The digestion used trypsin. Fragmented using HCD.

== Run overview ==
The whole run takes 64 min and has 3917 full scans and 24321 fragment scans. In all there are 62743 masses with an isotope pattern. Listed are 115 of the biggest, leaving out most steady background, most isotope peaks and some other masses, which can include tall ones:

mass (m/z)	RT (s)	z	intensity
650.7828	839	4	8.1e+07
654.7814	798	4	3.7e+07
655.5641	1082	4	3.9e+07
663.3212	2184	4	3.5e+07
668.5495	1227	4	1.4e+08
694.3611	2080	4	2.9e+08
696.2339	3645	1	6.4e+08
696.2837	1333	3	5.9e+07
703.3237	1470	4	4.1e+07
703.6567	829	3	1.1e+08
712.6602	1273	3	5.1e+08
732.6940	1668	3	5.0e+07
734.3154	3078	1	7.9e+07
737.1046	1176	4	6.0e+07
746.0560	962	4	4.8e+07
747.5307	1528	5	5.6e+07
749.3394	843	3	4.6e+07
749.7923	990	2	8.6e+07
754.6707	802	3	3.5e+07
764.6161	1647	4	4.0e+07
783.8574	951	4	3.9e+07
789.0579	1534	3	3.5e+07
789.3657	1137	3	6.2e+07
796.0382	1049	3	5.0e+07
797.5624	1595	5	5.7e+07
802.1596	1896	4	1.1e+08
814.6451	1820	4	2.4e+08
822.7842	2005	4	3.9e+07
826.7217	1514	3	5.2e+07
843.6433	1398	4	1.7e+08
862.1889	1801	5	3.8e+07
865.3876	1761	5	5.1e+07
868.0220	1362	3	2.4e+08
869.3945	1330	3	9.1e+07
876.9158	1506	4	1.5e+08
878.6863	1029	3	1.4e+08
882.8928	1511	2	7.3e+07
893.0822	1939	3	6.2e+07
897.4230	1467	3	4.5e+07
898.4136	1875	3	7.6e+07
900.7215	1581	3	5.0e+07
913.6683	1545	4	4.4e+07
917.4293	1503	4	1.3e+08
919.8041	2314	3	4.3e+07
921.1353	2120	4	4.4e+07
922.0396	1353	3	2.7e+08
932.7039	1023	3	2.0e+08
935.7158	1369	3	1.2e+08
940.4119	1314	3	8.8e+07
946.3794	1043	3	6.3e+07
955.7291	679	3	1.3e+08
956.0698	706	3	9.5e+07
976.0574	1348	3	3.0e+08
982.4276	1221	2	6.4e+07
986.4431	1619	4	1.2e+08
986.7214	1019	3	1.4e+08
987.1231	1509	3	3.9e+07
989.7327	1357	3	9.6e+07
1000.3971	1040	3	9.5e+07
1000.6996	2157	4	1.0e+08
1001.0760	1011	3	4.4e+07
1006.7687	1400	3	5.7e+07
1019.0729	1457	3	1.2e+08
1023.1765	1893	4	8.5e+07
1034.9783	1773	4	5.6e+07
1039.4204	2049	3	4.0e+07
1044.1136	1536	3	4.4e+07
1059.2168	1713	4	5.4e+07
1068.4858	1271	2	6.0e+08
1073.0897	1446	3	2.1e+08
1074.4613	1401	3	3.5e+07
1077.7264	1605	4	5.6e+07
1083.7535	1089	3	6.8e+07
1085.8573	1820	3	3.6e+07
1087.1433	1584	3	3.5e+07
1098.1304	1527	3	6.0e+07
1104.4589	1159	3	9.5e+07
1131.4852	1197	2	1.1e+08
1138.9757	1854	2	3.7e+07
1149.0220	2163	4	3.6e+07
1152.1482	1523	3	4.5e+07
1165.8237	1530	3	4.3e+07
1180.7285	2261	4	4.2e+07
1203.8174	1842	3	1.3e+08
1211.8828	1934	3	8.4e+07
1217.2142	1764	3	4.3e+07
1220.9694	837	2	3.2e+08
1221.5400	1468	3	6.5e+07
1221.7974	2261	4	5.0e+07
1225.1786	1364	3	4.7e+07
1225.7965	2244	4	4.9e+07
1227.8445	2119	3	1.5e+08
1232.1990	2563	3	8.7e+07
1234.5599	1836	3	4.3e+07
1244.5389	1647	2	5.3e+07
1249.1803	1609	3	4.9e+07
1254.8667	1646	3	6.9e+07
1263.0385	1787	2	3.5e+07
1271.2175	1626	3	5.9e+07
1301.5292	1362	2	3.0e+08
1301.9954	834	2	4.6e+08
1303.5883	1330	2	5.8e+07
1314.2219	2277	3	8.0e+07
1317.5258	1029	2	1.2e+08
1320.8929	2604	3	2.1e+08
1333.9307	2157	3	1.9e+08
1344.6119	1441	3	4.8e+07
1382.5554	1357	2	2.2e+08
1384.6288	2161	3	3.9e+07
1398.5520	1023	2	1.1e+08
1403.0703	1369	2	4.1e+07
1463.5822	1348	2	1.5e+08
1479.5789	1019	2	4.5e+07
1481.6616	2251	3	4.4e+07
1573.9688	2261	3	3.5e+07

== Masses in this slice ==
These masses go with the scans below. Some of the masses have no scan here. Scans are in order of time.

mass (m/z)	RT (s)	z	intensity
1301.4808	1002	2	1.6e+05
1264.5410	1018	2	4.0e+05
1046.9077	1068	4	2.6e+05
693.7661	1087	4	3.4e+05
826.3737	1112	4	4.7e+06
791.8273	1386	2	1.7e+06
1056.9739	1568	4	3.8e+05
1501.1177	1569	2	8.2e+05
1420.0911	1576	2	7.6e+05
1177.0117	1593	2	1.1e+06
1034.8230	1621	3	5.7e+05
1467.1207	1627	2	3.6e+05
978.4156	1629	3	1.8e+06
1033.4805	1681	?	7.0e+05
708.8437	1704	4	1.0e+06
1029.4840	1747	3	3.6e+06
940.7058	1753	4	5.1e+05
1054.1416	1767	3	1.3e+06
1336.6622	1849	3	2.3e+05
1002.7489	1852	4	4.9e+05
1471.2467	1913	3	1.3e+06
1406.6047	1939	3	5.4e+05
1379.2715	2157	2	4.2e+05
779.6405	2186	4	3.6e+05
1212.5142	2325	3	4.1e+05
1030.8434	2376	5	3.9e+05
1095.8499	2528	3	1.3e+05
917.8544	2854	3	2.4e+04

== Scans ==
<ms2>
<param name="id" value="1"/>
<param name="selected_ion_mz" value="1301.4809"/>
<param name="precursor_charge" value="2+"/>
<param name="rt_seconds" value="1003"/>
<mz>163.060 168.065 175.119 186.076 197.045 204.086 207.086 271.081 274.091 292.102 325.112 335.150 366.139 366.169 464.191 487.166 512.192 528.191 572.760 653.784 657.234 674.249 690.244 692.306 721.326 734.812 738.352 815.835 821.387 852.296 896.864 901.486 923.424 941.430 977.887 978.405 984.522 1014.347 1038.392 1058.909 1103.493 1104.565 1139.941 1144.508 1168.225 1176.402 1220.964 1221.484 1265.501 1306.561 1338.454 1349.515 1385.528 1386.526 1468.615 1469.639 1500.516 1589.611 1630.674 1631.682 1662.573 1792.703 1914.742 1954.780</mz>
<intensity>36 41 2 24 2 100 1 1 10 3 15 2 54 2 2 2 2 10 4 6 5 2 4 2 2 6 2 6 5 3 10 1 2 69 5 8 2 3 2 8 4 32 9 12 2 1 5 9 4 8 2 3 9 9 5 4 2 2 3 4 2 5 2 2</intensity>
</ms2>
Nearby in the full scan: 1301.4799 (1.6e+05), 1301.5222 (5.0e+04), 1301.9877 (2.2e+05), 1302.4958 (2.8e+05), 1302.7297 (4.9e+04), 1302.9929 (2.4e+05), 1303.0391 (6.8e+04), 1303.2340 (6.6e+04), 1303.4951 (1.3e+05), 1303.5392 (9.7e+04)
Annotation: nothing assigned
Best candidate: no peptide assigned

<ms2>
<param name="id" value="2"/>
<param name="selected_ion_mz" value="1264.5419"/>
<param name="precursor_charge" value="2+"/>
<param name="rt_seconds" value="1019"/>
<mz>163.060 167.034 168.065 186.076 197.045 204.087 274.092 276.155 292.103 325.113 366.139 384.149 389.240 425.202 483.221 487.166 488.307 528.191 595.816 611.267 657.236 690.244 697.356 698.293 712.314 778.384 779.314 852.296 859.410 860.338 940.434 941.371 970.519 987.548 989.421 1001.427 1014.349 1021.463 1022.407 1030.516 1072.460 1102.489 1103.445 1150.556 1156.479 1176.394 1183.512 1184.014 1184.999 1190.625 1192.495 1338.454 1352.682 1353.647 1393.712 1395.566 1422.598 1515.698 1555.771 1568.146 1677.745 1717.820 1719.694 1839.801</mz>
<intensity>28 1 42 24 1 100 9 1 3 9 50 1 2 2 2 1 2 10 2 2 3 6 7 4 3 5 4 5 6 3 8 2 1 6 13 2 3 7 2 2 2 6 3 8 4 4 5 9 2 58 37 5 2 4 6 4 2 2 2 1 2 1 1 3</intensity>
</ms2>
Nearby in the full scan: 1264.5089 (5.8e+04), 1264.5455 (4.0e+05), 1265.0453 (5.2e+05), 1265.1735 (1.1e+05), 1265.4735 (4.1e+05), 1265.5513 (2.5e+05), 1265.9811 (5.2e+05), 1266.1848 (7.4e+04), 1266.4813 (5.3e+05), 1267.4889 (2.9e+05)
Annotation:
  168.07 HexNAc-2H2O oxonium
  186.08 HexNAc-H2O oxonium
  204.09 HexNAc oxonium
  276.16 y2
  366.14 HexHexNAc oxonium
  389.24 y3
  483.22 b5-NH3
  488.31 y4
  528.19 Hex2HexNAc oxonium
  595.82 Y1 2+
  697.36 Y2 2+
  778.38 Y3 2+
  859.41 Y4 2+
  940.43 Y5 2+
  987.55 Y0
  1190.63 Y1
  1393.71 Y2
  1555.77 Y3
  1717.82 Y4
Best candidate: VNNTAVIEK with an N-glycan of about 1541 Da, composition not settled, probability 90%

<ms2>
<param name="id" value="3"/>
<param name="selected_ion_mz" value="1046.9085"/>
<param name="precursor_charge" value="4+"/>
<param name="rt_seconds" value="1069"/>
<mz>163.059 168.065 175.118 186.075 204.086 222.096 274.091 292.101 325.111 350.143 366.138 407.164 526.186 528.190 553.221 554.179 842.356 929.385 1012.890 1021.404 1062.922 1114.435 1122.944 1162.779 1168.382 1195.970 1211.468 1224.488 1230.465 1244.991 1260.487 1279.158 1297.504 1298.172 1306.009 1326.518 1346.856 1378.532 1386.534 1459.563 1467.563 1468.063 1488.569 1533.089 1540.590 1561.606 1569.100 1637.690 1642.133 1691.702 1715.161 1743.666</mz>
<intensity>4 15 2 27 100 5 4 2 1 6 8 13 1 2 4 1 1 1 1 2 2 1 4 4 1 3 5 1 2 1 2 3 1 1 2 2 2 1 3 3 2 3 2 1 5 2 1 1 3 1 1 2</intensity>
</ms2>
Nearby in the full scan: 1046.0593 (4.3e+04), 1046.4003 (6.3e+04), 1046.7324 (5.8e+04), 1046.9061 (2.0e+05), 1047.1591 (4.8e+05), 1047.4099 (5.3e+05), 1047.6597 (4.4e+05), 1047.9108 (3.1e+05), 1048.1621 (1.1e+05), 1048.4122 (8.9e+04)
Annotation:
  168.07 HexNAc-2H2O oxonium
  175.12 y1
  186.08 HexNAc-H2O oxonium
  204.09 HexNAc oxonium
  274.09 NeuAc-H2O oxonium
  292.10 NeuAc oxonium
  350.14 DHP internal
  366.14 HexHexNAc oxonium
  407.16 GDHP internal
  526.19 a5
  528.19 Hex2HexNAc oxonium
  554.18 b5
  842.36 y7
  929.39 y8
  1021.40 Y0 2+
  1122.94 Y1 2+
  1195.97 Y1+Fuc 2+
  1224.49 Y2 2+
  1297.50 b12
  1386.53 Y4 2+
  1467.56 Y5 2+
  1468.06 Y5 2+ 13C
Best candidate: DEGDHPN[Glycan:HexNAc6Hex3Fuc1NeuAc1]NSFSPC[Carbamidomethyl]SAHDR with an M+1 precursor, probability 90%

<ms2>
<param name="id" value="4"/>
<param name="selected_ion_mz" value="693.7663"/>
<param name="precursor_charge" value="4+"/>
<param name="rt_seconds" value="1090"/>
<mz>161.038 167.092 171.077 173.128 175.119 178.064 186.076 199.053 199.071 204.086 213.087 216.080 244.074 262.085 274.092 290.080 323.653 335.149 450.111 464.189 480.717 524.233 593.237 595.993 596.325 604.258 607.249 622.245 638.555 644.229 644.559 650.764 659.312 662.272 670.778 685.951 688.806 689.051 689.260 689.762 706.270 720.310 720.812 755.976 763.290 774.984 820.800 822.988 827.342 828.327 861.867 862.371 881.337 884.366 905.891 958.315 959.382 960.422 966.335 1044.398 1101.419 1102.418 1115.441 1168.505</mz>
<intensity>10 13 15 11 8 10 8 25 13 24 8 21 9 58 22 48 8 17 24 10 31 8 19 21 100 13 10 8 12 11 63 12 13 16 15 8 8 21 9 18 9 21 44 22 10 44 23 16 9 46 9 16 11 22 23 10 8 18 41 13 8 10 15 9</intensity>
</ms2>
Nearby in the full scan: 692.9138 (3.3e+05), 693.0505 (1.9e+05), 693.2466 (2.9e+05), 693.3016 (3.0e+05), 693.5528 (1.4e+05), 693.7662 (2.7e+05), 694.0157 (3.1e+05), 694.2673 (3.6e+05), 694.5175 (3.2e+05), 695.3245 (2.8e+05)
Annotation:
  175.12 y1
  262.09 a2
  290.08 b2
  335.15 y2
  450.11 b3
  464.19 y3
  593.24 y4
  622.25 y11 2+
  689.26 p-H2O 4+
  755.98 y20 3+
  774.98 y21 3+
  820.80 b15-NH3 2+
  827.34 y6
  828.33 y22 3+
  881.34 y15 2+
  884.37 y7
  1044.40 y8
  1115.44 y9
Best candidate: C[Carbamidomethyl]EC[Carbamidomethyl]GPGGH[Carbamidomethyl]VTC[Carbamidomethyl]QEGAAC[Carbamidomethyl]GPHEEC[Carbamidomethyl]R, probability 45% / C[Carbamidomethyl]EC[Carbamidomethyl]GPGGHVTC[Carbamidomethyl]QE[Carbamidomethyl]GAAC[Carbamidomethyl]GPHEEC[Carbamidomethyl]R, probability 10%
Same sequence; the site is what is uncertain.

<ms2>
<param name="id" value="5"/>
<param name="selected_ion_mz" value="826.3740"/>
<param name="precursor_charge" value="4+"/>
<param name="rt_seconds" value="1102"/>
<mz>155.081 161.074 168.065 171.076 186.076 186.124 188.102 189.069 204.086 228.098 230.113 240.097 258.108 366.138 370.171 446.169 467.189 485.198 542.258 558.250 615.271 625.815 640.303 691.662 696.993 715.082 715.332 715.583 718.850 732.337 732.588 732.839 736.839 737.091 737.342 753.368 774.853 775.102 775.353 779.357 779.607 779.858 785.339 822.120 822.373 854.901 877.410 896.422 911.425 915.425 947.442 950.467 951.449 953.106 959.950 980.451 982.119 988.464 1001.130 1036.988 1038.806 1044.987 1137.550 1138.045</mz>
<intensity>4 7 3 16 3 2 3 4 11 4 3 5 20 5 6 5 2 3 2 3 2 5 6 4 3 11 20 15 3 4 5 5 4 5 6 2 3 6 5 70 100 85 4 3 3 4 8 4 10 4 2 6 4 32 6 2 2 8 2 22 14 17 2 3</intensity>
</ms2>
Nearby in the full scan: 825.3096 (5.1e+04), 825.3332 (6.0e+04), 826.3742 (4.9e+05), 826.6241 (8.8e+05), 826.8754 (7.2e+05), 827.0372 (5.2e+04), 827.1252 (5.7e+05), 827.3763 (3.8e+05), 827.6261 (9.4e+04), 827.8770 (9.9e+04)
Annotation:
  161.07 a2
  189.07 b2
  228.10 P[Oxidation]GG internal
  240.10 P[Oxidation]GS-H2O internal
  258.11 P[Oxidation]GS internal
  446.17 b5
  485.20 P[Oxidation]GSP[Oxidation]GG internal
  542.26 PGSDGK internal
  625.82 y13 2+
  640.30 y20 3+
  696.99 y22 3+
  718.85 y15 2+
  779.36 y34 4+
  779.61 y34 4+ 13C
  779.86 y34 4+ 13C2
  822.12 p-NH3 4+
  822.37 p-NH3 4+ 13C
  854.90 y18 2+
  877.41 y28 3+
  896.42 y29 3+
  911.43 y19 2+
  915.43 y30 3+
  950.47 y10
  953.11 y31 3+
  959.95 y20 2+
  982.12 y32 3+
  988.46 y21 2+
  1001.13 y33 3+
  1038.81 y34 3+
  1044.99 y22 2+
  1137.55 y24 2+
  1138.05 y24 2+ 13C
Best candidate: GMP[Oxidation]GSP[Oxidation]GGPGSDGKP[Oxidation]GPP[Oxidation]GSQGESGRP[Oxidation]GPP[Oxidation]GPSGPR, probability 15% / GMP[Oxidation]GSPGGP[Oxidation]GSDGKP[Oxidation]GPP[Oxidation]GSQGESGRP[Oxidation]GPP[Oxidation]GPSGPR, probability 15%
Same sequence; the site is what is uncertain.

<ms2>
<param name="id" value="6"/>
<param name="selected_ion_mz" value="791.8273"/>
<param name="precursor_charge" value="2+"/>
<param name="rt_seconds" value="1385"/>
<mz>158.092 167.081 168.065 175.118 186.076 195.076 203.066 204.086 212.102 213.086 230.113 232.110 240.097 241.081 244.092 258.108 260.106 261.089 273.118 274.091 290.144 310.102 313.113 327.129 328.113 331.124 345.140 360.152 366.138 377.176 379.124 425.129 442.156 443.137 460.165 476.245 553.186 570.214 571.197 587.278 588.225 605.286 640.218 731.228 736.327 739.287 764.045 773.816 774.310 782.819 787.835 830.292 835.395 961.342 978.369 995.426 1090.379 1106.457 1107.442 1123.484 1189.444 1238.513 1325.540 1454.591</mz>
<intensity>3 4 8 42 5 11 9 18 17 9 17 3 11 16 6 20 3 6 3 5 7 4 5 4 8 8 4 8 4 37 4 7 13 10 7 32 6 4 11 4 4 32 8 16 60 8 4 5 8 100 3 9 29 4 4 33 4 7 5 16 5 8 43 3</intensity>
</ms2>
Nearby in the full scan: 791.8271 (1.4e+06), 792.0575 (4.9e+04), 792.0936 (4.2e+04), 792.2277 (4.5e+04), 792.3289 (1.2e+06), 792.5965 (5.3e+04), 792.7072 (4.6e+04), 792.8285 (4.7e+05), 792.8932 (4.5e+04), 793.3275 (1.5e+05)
Annotation:
  158.09 y1-NH3
  175.12 y1
  203.07 SD internal
  230.11 a2
  232.11 C[Carbamidomethyl]V-CO internal
  240.10 b2-H2O
  241.08 b2-NH3
  244.09 DQ internal
  258.11 b2
  260.11 C[Carbamidomethyl]V internal
  261.09 ME internal
  273.12 y2-NH3
  290.14 y2
  313.11 SDQ-H2O internal
  327.13 b3-H2O
  328.11 b3-NH3
  331.12 SDQ internal
  345.14 b3
  360.15 y3-NH3
  377.18 y3
  442.16 b4-H2O
  443.14 b4-NH3
  460.17 b4
  476.25 y4
  570.21 b5-H2O
  571.20 b5-NH3
  587.28 y5-H2O
  588.23 b5
  605.29 y5
  731.23 b6-NH3
  736.33 y6
  782.82 p-H2O 2+
  830.29 b7-NH3
  835.40 y7
  961.34 b8-NH3
  978.37 b8
  995.43 y8
  1090.38 b9-NH3
  1106.46 y9-NH3
  1123.48 y9
  1189.44 b10-NH3
  1238.51 y10
  1325.54 y11
  1454.59 y12
Best candidate: QESDQC[Carbamidomethyl]VMEVSDR, probability 99%

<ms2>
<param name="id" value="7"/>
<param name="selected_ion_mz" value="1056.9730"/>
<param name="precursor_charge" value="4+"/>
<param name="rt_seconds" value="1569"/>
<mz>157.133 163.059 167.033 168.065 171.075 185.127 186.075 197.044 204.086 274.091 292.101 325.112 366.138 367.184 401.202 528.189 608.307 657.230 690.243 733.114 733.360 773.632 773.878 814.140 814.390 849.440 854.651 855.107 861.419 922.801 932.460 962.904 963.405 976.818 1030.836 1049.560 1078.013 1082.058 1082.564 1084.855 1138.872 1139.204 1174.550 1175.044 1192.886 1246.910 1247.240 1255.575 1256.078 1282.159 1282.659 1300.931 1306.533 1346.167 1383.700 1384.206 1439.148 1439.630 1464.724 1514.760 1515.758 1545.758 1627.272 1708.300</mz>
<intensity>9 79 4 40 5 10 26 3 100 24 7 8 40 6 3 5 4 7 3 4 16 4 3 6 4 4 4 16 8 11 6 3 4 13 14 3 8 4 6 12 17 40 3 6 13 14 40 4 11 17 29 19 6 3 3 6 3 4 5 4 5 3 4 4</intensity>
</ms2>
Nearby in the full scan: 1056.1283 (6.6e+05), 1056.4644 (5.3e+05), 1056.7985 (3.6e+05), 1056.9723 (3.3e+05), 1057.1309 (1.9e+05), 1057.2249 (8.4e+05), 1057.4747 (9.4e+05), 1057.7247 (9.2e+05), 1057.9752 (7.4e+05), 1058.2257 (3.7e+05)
Annotation: nothing assigned
Best candidate: unknown

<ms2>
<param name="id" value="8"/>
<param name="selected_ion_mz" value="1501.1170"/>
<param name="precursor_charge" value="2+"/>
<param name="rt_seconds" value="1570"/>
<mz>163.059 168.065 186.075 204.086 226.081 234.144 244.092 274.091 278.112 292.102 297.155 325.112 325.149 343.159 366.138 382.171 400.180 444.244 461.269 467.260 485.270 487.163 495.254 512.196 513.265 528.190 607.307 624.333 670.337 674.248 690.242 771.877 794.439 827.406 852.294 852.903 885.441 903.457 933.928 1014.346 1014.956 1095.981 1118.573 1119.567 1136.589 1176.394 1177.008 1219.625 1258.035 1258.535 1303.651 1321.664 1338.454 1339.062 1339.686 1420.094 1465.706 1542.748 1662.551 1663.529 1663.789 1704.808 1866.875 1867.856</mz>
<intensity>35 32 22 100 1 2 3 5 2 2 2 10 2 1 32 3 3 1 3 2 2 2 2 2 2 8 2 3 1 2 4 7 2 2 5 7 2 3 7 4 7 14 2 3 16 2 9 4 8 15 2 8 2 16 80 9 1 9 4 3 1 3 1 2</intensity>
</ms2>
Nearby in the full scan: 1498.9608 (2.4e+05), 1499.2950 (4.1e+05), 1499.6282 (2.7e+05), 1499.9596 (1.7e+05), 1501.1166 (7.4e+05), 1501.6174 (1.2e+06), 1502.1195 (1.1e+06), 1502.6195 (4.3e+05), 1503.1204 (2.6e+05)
Annotation:
  168.07 HexNAc-2H2O oxonium
  186.08 HexNAc-H2O oxonium
  204.09 HexNAc oxonium
  226.08 b2-H2O
  234.14 y2
  244.09 b2
  278.11 YN internal
  325.15 b3-H2O
  343.16 b3
  366.14 HexHexNAc oxonium
  382.17 b4-H2O
  400.18 b4
  444.24 y4-NH3
  461.27 y4
  485.27 a5
  495.25 b5-H2O
  513.27 b5
  528.19 Hex2HexNAc oxonium
  607.31 y5-NH3
  624.33 y5
  670.34 Y1 2+
  771.88 Y2 2+
  794.44 y7
  852.90 Y3 2+
  885.44 b8-H2O
  903.46 b8
  933.93 Y4 2+
  1014.96 Y5 2+
  1136.59 Y0
  1542.75 Y2
  1704.81 Y3
Best candidate: ENVGIYNLSK carrying about 1865 Da of N-glycan of unsettled composition, probability 90%

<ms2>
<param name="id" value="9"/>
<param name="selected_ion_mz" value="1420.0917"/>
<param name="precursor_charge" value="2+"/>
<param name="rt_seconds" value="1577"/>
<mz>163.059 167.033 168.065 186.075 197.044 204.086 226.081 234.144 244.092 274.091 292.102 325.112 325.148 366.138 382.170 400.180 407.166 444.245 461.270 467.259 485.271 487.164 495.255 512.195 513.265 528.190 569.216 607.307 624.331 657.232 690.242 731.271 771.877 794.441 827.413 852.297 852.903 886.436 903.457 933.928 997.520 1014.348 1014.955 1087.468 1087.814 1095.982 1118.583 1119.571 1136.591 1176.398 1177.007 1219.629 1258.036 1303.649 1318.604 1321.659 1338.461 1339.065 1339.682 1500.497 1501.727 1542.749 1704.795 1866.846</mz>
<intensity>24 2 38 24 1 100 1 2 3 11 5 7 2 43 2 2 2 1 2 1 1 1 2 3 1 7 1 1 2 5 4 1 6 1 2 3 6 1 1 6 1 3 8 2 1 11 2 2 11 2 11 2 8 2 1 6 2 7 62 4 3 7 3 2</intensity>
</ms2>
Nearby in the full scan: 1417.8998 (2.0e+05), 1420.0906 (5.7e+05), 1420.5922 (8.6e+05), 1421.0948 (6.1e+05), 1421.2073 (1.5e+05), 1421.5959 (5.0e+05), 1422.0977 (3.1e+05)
Annotation:
  168.07 HexNAc-2H2O oxonium
  186.08 HexNAc-H2O oxonium
  204.09 HexNAc oxonium
  226.08 b2-H2O
  234.14 y2
  244.09 b2
  325.15 b3-H2O
  366.14 HexHexNAc oxonium
  382.17 b4-H2O
  400.18 b4
  444.25 y4-NH3
  461.27 y4
  485.27 a5
  495.26 b5-H2O
  513.27 b5
  528.19 Hex2HexNAc oxonium
  607.31 y5-NH3
  624.33 y5
  771.88 Y2 2+
  794.44 y7
  852.90 Y3 2+
  886.44 b8-NH3
  903.46 b8
  933.93 Y4 2+
  1014.96 Y5 2+
  1136.59 Y0
  1339.68 Y1
  1542.75 Y2
  1704.80 Y3
  1866.85 Y4
Best candidate: ENVGIYNLSK plus an N-glycan near 1703 Da; its composition is open, probability 90%

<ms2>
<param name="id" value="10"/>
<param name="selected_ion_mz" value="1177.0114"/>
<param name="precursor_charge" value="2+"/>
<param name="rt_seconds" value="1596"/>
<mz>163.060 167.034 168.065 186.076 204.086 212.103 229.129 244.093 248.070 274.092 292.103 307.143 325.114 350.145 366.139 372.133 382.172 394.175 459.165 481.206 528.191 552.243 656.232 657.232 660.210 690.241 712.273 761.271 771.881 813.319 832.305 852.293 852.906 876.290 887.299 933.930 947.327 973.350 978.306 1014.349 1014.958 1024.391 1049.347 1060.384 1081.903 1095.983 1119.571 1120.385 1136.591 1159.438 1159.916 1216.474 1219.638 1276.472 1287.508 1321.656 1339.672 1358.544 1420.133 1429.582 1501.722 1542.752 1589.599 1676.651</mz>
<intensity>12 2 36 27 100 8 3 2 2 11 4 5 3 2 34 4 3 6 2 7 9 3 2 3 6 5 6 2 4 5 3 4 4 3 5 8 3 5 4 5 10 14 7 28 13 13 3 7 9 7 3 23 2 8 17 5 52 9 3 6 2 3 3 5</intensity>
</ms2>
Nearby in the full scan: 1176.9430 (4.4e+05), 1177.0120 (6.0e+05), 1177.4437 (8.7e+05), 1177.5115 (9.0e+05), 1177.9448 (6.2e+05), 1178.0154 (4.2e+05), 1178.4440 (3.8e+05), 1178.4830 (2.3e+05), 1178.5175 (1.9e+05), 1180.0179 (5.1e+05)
Annotation: nothing assigned
Best candidate: no reliable match

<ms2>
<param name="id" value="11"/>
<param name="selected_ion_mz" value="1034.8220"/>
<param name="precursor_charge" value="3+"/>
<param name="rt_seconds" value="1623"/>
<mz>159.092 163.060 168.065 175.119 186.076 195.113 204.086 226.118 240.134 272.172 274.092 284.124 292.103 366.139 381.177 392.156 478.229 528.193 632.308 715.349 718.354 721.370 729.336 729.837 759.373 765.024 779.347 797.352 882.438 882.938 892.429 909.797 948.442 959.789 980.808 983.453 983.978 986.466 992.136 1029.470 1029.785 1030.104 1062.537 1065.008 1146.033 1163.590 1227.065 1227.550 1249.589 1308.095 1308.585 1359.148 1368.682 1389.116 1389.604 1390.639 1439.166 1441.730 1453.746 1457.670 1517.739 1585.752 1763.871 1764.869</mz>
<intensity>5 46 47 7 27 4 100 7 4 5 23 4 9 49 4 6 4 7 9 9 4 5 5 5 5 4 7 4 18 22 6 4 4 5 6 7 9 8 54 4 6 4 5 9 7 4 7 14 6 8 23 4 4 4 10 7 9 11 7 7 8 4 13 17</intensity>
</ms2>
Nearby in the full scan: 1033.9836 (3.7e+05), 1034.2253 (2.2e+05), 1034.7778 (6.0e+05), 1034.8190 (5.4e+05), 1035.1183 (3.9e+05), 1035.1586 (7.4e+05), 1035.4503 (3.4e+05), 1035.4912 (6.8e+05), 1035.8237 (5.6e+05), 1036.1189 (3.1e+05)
Annotation:
  175.12 y1
  226.12 b3
  381.18 y9-H2O 2+
  632.31 y8
  715.35 y9-CH4SO
  729.34 b16 2+
  729.84 b16 2+ 13C
  759.37 y16 2+
  779.35 y9
  892.43 y10
  959.79 y30 3+
  992.14 y31 3+
  1062.54 y12
  1163.59 y13
  1227.07 b25-H2O 2+
  1390.64 y29 2+
  1439.17 y30 2+
  1453.75 y16-CH4SO
  1457.67 b16
  1517.74 y16
Best candidate: GAPPPGEPGLSHSGSEQPEQTGLLM[Oxidation]GGASGGAR, probability 90%

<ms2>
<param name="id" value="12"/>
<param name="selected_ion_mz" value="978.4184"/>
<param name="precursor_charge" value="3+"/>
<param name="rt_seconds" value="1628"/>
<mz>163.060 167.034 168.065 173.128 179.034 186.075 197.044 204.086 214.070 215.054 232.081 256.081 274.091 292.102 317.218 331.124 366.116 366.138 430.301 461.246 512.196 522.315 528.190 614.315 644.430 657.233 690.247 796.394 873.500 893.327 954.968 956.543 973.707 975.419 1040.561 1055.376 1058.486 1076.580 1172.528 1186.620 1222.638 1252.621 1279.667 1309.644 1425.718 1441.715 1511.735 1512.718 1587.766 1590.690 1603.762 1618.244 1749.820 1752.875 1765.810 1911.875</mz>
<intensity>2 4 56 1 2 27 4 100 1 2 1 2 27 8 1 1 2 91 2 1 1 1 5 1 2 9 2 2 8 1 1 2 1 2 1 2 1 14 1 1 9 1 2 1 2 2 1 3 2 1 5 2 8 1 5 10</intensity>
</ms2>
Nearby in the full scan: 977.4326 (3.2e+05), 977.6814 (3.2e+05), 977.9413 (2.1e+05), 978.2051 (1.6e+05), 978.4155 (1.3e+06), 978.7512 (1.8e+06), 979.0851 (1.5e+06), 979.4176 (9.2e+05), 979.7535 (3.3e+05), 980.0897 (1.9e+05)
Annotation:
  168.07 HexNAc-2H2O oxonium
  186.08 HexNAc-H2O oxonium
  204.09 HexNAc oxonium
  274.09 NeuAc-H2O oxonium
  292.10 NeuAc oxonium
  317.22 y3
  331.12 b3
  366.14 HexHexNAc oxonium
  430.30 y4
  512.20 HexHexNAcFuc oxonium
  528.19 Hex2HexNAc oxonium
  614.32 b6
  644.43 y6
  657.23 HexHexNAcNeuAc oxonium
  873.50 Y0
  1076.58 Y1
  1222.64 Y1+Fuc
  1279.67 Y2
  1425.72 Y2+Fuc
  1441.72 Y3
  1603.76 Y4
  1765.81 Y5
Best candidate: N[Glycan:HexNAc4Hex5Fuc1NeuAc1]DTLLGIK, probability 90%

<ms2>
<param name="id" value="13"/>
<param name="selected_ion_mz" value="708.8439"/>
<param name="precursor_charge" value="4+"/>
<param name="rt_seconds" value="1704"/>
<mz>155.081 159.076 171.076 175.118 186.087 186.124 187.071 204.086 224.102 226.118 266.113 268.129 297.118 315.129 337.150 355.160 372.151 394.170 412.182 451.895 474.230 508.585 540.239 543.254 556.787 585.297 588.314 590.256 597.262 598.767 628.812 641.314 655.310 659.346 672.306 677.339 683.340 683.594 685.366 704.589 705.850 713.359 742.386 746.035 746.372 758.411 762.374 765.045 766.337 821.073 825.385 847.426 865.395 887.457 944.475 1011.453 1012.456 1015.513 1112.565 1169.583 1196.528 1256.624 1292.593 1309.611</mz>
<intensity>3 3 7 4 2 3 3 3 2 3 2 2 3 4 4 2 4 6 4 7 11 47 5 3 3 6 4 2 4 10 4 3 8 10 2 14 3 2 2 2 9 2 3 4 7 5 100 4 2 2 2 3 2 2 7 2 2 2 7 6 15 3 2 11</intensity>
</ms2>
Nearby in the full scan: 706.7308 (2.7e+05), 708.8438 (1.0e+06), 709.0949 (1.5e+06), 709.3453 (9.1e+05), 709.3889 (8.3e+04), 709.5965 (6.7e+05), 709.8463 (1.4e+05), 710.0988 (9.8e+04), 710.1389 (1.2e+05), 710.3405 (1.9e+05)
Annotation:
  159.08 SA internal
  171.08 b2-CH4SO
  175.12 y1
  186.09 GQ internal
  597.26 b11-NH3 2+
  655.31 b12 2+
  704.59 p-NH3 4+
  705.85 y13 2+
  762.37 b14 2+
  944.48 y17-H2O 2+
  1292.59 b12-NH3
  1309.61 b12
Best candidate: M[Oxidation]SAGQALDHPWVITMAAGSSM[Oxidation]KNLQR, probability 35% / M[Oxidation]SAGQALDHPWVITM[Oxidation]AAGSSMKNLQR, probability 25%
Same sequence; the site is what is uncertain.

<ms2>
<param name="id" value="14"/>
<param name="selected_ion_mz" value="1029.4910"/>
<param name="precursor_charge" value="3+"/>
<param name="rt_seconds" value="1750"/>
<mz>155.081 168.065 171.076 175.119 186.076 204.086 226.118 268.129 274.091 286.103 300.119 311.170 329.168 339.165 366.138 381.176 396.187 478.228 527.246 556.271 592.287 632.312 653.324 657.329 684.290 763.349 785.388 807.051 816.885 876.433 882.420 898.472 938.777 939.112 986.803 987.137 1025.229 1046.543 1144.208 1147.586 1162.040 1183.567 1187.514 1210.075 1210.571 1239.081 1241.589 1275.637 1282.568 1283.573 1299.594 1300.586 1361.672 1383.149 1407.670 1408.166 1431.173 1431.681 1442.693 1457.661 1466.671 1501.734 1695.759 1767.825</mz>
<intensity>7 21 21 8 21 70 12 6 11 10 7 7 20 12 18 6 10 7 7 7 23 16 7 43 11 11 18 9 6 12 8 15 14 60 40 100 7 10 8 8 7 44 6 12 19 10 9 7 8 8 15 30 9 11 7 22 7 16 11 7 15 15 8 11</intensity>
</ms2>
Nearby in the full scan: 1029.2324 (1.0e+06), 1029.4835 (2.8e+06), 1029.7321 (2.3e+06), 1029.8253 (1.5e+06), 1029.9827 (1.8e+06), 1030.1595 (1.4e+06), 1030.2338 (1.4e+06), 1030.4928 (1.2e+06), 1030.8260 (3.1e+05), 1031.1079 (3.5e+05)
Relative to scan 11, the neutral mass is about 15.99 Da lighter. Recurring here: scan 11's b3, b16, y1 and y8. Shifted by that mass: scan 11's y9 to 763.35, y10 to 876.43, y12 to 1046.54, y13 to 1147.59, y16 to 1501.73.
Annotation:
  175.12 y1
  226.12 b3
  632.31 y8
  763.35 y9
  876.43 y10
  986.80 y31 3+
  987.14 y31 3+ 13C
  1046.54 y12
  1147.59 y13
  1183.57 y25-H2O 2+
  1241.59 b14
  1275.64 y14
  1431.17 y30 2+
  1431.68 y30 2+ 13C
  1457.66 b16
  1501.73 y16
Best candidate: GAPPPGEPGLSHSGSEQPEQTGLLMGGASGGAR, probability 90%

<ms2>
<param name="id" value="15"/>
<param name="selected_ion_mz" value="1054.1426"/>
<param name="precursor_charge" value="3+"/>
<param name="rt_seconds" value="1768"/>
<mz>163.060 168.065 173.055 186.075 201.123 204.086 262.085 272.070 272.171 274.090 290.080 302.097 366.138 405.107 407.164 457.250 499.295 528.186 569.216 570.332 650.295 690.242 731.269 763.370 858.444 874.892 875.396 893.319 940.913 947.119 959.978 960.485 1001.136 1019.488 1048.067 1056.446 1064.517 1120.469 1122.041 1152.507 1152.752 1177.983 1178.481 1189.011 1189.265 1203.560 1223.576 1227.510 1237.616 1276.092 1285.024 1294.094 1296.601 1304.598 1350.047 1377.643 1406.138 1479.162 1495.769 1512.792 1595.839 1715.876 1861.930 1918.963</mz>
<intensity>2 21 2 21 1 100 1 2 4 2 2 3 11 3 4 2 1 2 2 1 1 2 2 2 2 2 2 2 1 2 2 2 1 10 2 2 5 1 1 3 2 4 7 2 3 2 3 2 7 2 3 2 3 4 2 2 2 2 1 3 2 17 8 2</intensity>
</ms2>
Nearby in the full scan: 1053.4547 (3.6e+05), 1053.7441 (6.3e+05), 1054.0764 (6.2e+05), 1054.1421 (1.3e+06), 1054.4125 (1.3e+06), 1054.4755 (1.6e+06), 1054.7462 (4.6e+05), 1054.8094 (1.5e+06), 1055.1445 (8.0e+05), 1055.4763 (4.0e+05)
Annotation:
  168.07 HexNAc-2H2O oxonium
  186.08 HexNAc-H2O oxonium
  201.12 SL internal
  204.09 HexNAc oxonium
  272.17 y2
  366.14 HexHexNAc oxonium
  499.30 y4
  528.19 Hex2HexNAc oxonium
  570.33 y5
  858.44 Y1 2+
  959.98 Y2 2+
  960.49 Y2 2+ 13C
  1122.04 Y4 2+
  1512.79 Y0
  1715.88 Y1
  1861.93 Y1+Fuc
  1918.96 Y2
Best candidate: ITDIEN[Glycan:HexNAc5Hex3Fuc1]GSLANIPR, probability 90%

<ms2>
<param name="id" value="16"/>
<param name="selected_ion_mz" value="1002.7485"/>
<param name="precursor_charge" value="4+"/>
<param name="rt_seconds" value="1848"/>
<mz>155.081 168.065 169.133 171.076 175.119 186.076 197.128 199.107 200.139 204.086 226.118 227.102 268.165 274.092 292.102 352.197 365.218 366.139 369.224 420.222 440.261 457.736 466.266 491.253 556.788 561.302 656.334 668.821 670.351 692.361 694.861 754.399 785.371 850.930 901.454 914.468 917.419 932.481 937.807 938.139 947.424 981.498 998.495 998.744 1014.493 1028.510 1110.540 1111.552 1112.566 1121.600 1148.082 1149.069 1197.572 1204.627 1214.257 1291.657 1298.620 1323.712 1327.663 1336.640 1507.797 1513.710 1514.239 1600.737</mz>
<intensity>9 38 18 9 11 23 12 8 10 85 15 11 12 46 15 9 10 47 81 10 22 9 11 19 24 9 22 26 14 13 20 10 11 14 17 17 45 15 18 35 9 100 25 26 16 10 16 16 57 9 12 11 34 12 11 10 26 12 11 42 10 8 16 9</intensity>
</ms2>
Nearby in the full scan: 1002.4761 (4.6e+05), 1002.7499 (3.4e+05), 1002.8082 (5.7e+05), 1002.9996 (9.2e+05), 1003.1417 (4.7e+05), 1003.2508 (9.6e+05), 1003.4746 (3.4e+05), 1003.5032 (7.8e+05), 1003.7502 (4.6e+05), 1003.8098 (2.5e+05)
Annotation:
  155.08 GP internal
  169.13 PV-CO internal
  175.12 y1
  197.13 PV internal
  199.11 TP internal
  226.12 PQ internal
  227.10 PE internal
  268.17 PAV internal
  352.20 y3-NH3
  365.22 PPAV internal
  369.22 y3
  420.22 QPPP internal
  440.26 y4
  466.27 PPAVT internal
  491.25 y9 2+
  656.33 y6
  668.82 b13 2+
  785.37 y7
  850.93 b17 2+
  901.45 b18 2+
  917.42 b9
  981.50 y9
  998.50 p-NH3 4+
  998.74 p-NH3 4+ 13C
  1110.54 y10
  1111.55 y10 13C
  1112.57 b22 2+
  1148.08 b23 2+
  1197.57 y11
  1204.63 b24 2+
  1291.66 b26 2+
  1298.62 y12
  1327.66 y26-H2O 2+
  1336.64 b13
  1513.71 y14
  1514.24 b30 2+
  1600.74 y15
Best candidate: GGPQPQHSQPPPQPPAVTPEPVALSSQTSEPVESEAPPR, probability 99%

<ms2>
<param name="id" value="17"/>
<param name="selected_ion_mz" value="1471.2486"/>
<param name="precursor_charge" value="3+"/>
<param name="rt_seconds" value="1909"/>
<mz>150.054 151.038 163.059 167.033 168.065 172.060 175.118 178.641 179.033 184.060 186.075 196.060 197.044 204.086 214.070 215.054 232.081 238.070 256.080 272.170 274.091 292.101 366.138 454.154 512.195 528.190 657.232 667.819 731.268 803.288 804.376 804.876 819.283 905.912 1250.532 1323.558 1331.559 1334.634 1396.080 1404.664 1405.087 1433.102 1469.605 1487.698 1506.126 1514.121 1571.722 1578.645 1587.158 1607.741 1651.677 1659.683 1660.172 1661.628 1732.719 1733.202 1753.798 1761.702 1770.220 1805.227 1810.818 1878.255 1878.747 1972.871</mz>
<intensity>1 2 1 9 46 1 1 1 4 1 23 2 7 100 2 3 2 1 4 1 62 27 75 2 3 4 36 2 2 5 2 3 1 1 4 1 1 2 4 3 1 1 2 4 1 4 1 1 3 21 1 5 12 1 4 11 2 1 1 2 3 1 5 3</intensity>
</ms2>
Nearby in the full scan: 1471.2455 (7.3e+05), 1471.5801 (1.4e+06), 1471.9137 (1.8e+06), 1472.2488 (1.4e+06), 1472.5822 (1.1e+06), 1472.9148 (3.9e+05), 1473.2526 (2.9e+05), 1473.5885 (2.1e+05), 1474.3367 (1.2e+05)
Annotation: nothing assigned
Best candidate: unknown

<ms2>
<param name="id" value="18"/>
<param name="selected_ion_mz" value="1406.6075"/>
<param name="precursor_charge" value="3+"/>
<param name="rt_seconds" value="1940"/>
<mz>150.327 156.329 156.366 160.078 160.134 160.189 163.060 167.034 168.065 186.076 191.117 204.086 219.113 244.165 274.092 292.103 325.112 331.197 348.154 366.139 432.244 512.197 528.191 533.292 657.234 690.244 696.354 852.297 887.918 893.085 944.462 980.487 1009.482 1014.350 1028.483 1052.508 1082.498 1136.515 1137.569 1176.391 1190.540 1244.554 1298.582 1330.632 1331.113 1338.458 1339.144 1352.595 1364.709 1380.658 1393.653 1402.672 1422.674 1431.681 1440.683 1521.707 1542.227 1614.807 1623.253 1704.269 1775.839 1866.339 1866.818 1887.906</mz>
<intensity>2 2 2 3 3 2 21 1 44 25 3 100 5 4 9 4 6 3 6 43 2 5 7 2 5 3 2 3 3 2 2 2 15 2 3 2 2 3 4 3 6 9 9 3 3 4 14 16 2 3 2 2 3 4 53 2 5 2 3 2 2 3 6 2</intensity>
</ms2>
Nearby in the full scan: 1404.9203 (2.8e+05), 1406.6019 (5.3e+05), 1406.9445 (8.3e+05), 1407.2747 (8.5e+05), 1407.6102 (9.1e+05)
Annotation:
  168.07 HexNAc-2H2O oxonium
  186.08 HexNAc-H2O oxonium
  191.12 a2
  204.09 HexNAc oxonium
  219.11 b2
  244.17 y2
  331.20 y3
  348.15 b3
  366.14 HexHexNAc oxonium
  432.24 y4
  528.19 Hex2HexNAc oxonium
  533.29 y5
  696.35 y6
  887.92 y15 2+
  944.46 y16 2+
  1009.48 y9
  1028.48 Y2 3+
  1082.50 Y3 3+
  1136.52 Y4 3+
  1137.57 y10
  1190.54 Y5 3+
  1339.14 Y0 2+
  1364.71 y12
  1440.68 Y1 2+
  1542.23 Y2 2+
  1614.81 y14
  1623.25 Y3 2+
  1704.27 Y4 2+
  1887.91 y16
Best candidate: FAEINGSALC[Carbamidomethyl]SYNLKPSEYTTSPK plus an N-glycan near 1541 Da; its composition is open, probability 90%

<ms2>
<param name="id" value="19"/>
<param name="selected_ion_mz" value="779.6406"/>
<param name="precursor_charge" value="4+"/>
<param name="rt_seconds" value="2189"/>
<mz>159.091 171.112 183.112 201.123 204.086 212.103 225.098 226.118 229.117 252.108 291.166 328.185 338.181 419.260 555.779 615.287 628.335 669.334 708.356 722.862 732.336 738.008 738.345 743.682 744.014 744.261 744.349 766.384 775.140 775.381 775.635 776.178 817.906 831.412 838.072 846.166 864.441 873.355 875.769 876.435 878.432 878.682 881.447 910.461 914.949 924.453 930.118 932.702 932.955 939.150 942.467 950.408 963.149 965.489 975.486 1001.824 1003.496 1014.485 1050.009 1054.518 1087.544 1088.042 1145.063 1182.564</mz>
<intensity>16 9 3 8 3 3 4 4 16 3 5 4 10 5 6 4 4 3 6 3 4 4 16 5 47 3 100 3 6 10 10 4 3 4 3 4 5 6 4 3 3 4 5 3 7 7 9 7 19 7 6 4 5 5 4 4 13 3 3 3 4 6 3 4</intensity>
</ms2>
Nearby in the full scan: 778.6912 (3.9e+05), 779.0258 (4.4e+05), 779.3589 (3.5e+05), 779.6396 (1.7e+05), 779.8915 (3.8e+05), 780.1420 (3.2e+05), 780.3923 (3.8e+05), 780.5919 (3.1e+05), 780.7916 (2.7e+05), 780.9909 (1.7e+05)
Annotation:
  159.09 Imm-W
  201.12 a2
  226.12 PAG internal
  229.12 b2
  291.17 y3
  328.19 b3
  338.18 LSH internal
  419.26 y4
  555.78 b10 2+
  669.33 y18 3+
  775.14 p-H2O 4+
  775.38 p-NH3 4+
  775.64 p-NH3 4+ 13C
  831.41 y14 2+
  838.07 y23 3+
  875.77 y24 3+
  924.45 y16 2+
  930.12 y25 3+
  942.47 b8
  963.15 y26 3+
  1003.50 y18 2+
  1087.54 y20 2+
  1088.04 y20 2+ 13C
Best candidate: LDVYLSHNPAGTSVQNMFHWTQAVKSGK, probability 90%

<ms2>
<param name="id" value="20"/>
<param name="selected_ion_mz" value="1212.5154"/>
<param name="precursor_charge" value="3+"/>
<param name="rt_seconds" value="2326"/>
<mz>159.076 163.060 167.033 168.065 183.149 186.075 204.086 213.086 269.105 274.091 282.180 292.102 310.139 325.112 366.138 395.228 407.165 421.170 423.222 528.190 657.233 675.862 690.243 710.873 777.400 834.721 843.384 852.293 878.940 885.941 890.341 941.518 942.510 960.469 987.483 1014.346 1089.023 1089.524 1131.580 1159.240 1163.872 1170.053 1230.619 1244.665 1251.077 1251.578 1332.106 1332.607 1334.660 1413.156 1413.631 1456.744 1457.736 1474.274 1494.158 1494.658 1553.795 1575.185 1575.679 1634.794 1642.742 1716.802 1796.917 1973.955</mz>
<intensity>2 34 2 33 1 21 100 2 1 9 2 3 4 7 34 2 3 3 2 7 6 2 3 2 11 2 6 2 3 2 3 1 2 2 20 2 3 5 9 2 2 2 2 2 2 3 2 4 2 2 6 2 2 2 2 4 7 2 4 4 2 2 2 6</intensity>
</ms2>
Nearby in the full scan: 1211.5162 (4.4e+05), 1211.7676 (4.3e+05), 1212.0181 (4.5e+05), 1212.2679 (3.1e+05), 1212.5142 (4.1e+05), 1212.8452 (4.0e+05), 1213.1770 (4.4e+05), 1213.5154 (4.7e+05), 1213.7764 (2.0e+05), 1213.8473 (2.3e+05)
Annotation:
  159.08 b2
  168.07 HexNAc-2H2O oxonium
  186.08 HexNAc-H2O oxonium
  204.09 HexNAc oxonium
  213.09 DP internal
  310.14 DPP internal
  366.14 HexHexNAc oxonium
  421.17 b4
  423.22 PPDI internal
  528.19 Hex2HexNAc oxonium
  675.86 y12 2+
  843.38 b8
  885.94 Y0 2+
  987.48 Y1 2+
  1089.02 Y2 2+
  1089.52 Y2 2+ 13C
  1170.05 Y3 2+
  1251.08 Y4 2+
  1251.58 Y4 2+ 13C
  1332.11 Y5 2+
  1332.61 Y5 2+ 13C
  1973.96 Y1
Best candidate: SAFDPPDIPVC[Carbamidomethyl]LLGNR plus an N-glycan near 1865 Da; its composition is open, probability 90%

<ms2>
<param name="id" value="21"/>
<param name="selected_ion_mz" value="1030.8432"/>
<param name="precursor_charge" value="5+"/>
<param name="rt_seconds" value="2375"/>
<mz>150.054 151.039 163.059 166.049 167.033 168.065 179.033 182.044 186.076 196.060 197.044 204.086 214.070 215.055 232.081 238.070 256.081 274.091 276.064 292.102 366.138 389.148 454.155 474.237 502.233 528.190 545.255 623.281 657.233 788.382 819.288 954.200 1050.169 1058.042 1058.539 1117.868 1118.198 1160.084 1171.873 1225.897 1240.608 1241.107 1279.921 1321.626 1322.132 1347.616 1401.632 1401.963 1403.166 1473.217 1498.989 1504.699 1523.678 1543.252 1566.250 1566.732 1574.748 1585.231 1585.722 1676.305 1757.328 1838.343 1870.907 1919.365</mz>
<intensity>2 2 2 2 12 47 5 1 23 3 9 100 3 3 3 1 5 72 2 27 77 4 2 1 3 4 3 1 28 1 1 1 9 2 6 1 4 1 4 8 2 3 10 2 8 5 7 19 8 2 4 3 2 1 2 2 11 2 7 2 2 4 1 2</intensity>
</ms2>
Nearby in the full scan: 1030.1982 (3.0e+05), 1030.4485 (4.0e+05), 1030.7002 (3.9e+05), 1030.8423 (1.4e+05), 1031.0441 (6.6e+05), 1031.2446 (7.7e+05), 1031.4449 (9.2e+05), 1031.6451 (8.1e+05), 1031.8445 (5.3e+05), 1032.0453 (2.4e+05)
Annotation: nothing assigned
Best candidate: no peptide assigned

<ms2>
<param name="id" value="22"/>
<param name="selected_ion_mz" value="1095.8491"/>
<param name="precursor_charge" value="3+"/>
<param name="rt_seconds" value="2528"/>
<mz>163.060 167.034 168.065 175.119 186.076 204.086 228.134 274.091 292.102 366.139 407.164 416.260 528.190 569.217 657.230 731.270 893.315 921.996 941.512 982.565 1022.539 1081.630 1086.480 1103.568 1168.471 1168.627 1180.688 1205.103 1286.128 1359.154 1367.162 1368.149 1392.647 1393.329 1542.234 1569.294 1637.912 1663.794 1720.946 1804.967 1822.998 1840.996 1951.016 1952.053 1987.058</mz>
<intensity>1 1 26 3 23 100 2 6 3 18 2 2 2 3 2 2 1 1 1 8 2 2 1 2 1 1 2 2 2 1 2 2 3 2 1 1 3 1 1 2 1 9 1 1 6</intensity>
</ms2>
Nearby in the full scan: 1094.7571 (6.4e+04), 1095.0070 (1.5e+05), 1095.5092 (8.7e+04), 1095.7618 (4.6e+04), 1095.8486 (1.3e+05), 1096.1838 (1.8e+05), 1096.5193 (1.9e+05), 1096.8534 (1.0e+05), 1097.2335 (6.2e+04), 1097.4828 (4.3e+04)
Annotation:
  168.07 HexNAc-2H2O oxonium
  175.12 y1
  186.08 HexNAc-H2O oxonium
  204.09 HexNAc oxonium
  228.13 b2
  366.14 HexHexNAc oxonium
  416.26 y3
  528.19 Hex2HexNAc oxonium
  982.57 y8
  1022.54 Y2 2+
  1081.63 y9
  1103.57 Y3 2+
  1637.91 Y0
  1841.00 Y1
  1987.06 Y1+Fuc
Best candidate: NLTEVVPQLLDQLR, glycosylated (about 1648 Da of glycan, composition uncertain), probability 90%

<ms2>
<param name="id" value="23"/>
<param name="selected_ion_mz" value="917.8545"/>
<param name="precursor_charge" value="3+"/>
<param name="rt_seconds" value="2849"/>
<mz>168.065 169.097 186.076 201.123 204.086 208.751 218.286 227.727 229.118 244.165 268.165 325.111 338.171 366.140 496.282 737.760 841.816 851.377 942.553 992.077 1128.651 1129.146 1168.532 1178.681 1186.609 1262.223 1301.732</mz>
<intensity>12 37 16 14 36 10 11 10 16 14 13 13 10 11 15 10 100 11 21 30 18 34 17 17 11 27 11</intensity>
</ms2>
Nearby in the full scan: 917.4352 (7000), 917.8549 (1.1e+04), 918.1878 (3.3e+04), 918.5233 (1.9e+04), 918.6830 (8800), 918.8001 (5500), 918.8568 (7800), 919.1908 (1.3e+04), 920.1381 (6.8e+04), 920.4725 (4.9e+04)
Annotation:
  201.12 a2
  229.12 b2
  244.17 y2
  268.17 PAV internal
  496.28 b5
  841.82 y25 3+
  992.08 y19 2+
  1128.65 y11
  1262.22 y25 2+
Best candidate: VEPAVSSVVNSIQVLTSKAAILETAPK, probability 60%

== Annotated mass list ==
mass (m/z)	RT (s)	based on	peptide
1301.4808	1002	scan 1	not assigned
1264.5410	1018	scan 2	VNNTAVIEK, glycosylated (about 1541 Da of glycan, composition uncertain)
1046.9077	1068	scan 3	DEGDHPN[Glycan:HexNAc6Hex3Fuc1NeuAc1]NSFSPC[Carbamidomethyl]SAHDR with an M+1 precursor
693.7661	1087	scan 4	C[Carbamidomethyl]EC[Carbamidomethyl]GPGGH[Carbamidomethyl]VTC[Carbamidomethyl]QEGAAC[Carbamidomethyl]GPHEEC[Carbamidomethyl]R (only a guess)
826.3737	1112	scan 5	GMP[Oxidation]GSP[Oxidation]GGPGSDGKP[Oxidation]GPP[Oxidation]GSQGESGRP[Oxidation]GPP[Oxidation]GPSGPR (only a guess)
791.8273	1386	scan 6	QESDQC[Carbamidomethyl]VMEVSDR
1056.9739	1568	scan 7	not assigned
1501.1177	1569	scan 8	ENVGIYNLSK carrying about 1865 Da of N-glycan of unsettled composition
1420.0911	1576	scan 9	ENVGIYNLSK, glycosylated (about 1703 Da of glycan, composition uncertain)
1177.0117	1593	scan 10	not assigned
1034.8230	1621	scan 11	GAPPPGEPGLSHSGSEQPEQTGLLM[Oxidation]GGASGGAR
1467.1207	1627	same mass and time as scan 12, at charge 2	N[Glycan:HexNAc4Hex5Fuc1NeuAc1]DTLLGIK
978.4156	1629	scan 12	N[Glycan:HexNAc4Hex5Fuc1NeuAc1]DTLLGIK
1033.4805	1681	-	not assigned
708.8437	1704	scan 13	M[Oxidation]SAGQALDHPWVITMAAGSSM[Oxidation]KNLQR (only a guess)
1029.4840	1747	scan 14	GAPPPGEPGLSHSGSEQPEQTGLLMGGASGGAR
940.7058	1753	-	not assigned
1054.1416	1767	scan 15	ITDIEN[Glycan:HexNAc5Hex3Fuc1]GSLANIPR
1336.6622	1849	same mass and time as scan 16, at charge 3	GGPQPQHSQPPPQPPAVTPEPVALSSQTSEPVESEAPPR
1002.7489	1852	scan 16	GGPQPQHSQPPPQPPAVTPEPVALSSQTSEPVESEAPPR
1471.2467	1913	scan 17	not assigned
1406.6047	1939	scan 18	FAEINGSALC[Carbamidomethyl]SYNLKPSEYTTSPK, glycosylated (about 1541 Da of glycan, composition uncertain)
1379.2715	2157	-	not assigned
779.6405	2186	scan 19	LDVYLSHNPAGTSVQNMFHWTQAVKSGK
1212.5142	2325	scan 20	SAFDPPDIPVC[Carbamidomethyl]LLGNR plus an N-glycan near 1865 Da; its composition is open
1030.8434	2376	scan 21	not assigned
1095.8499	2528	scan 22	NLTEVVPQLLDQLR carrying about 1648 Da of N-glycan of unsettled composition
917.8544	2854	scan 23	VEPAVSSVVNSIQVLTSKAAILETAPK (uncertain)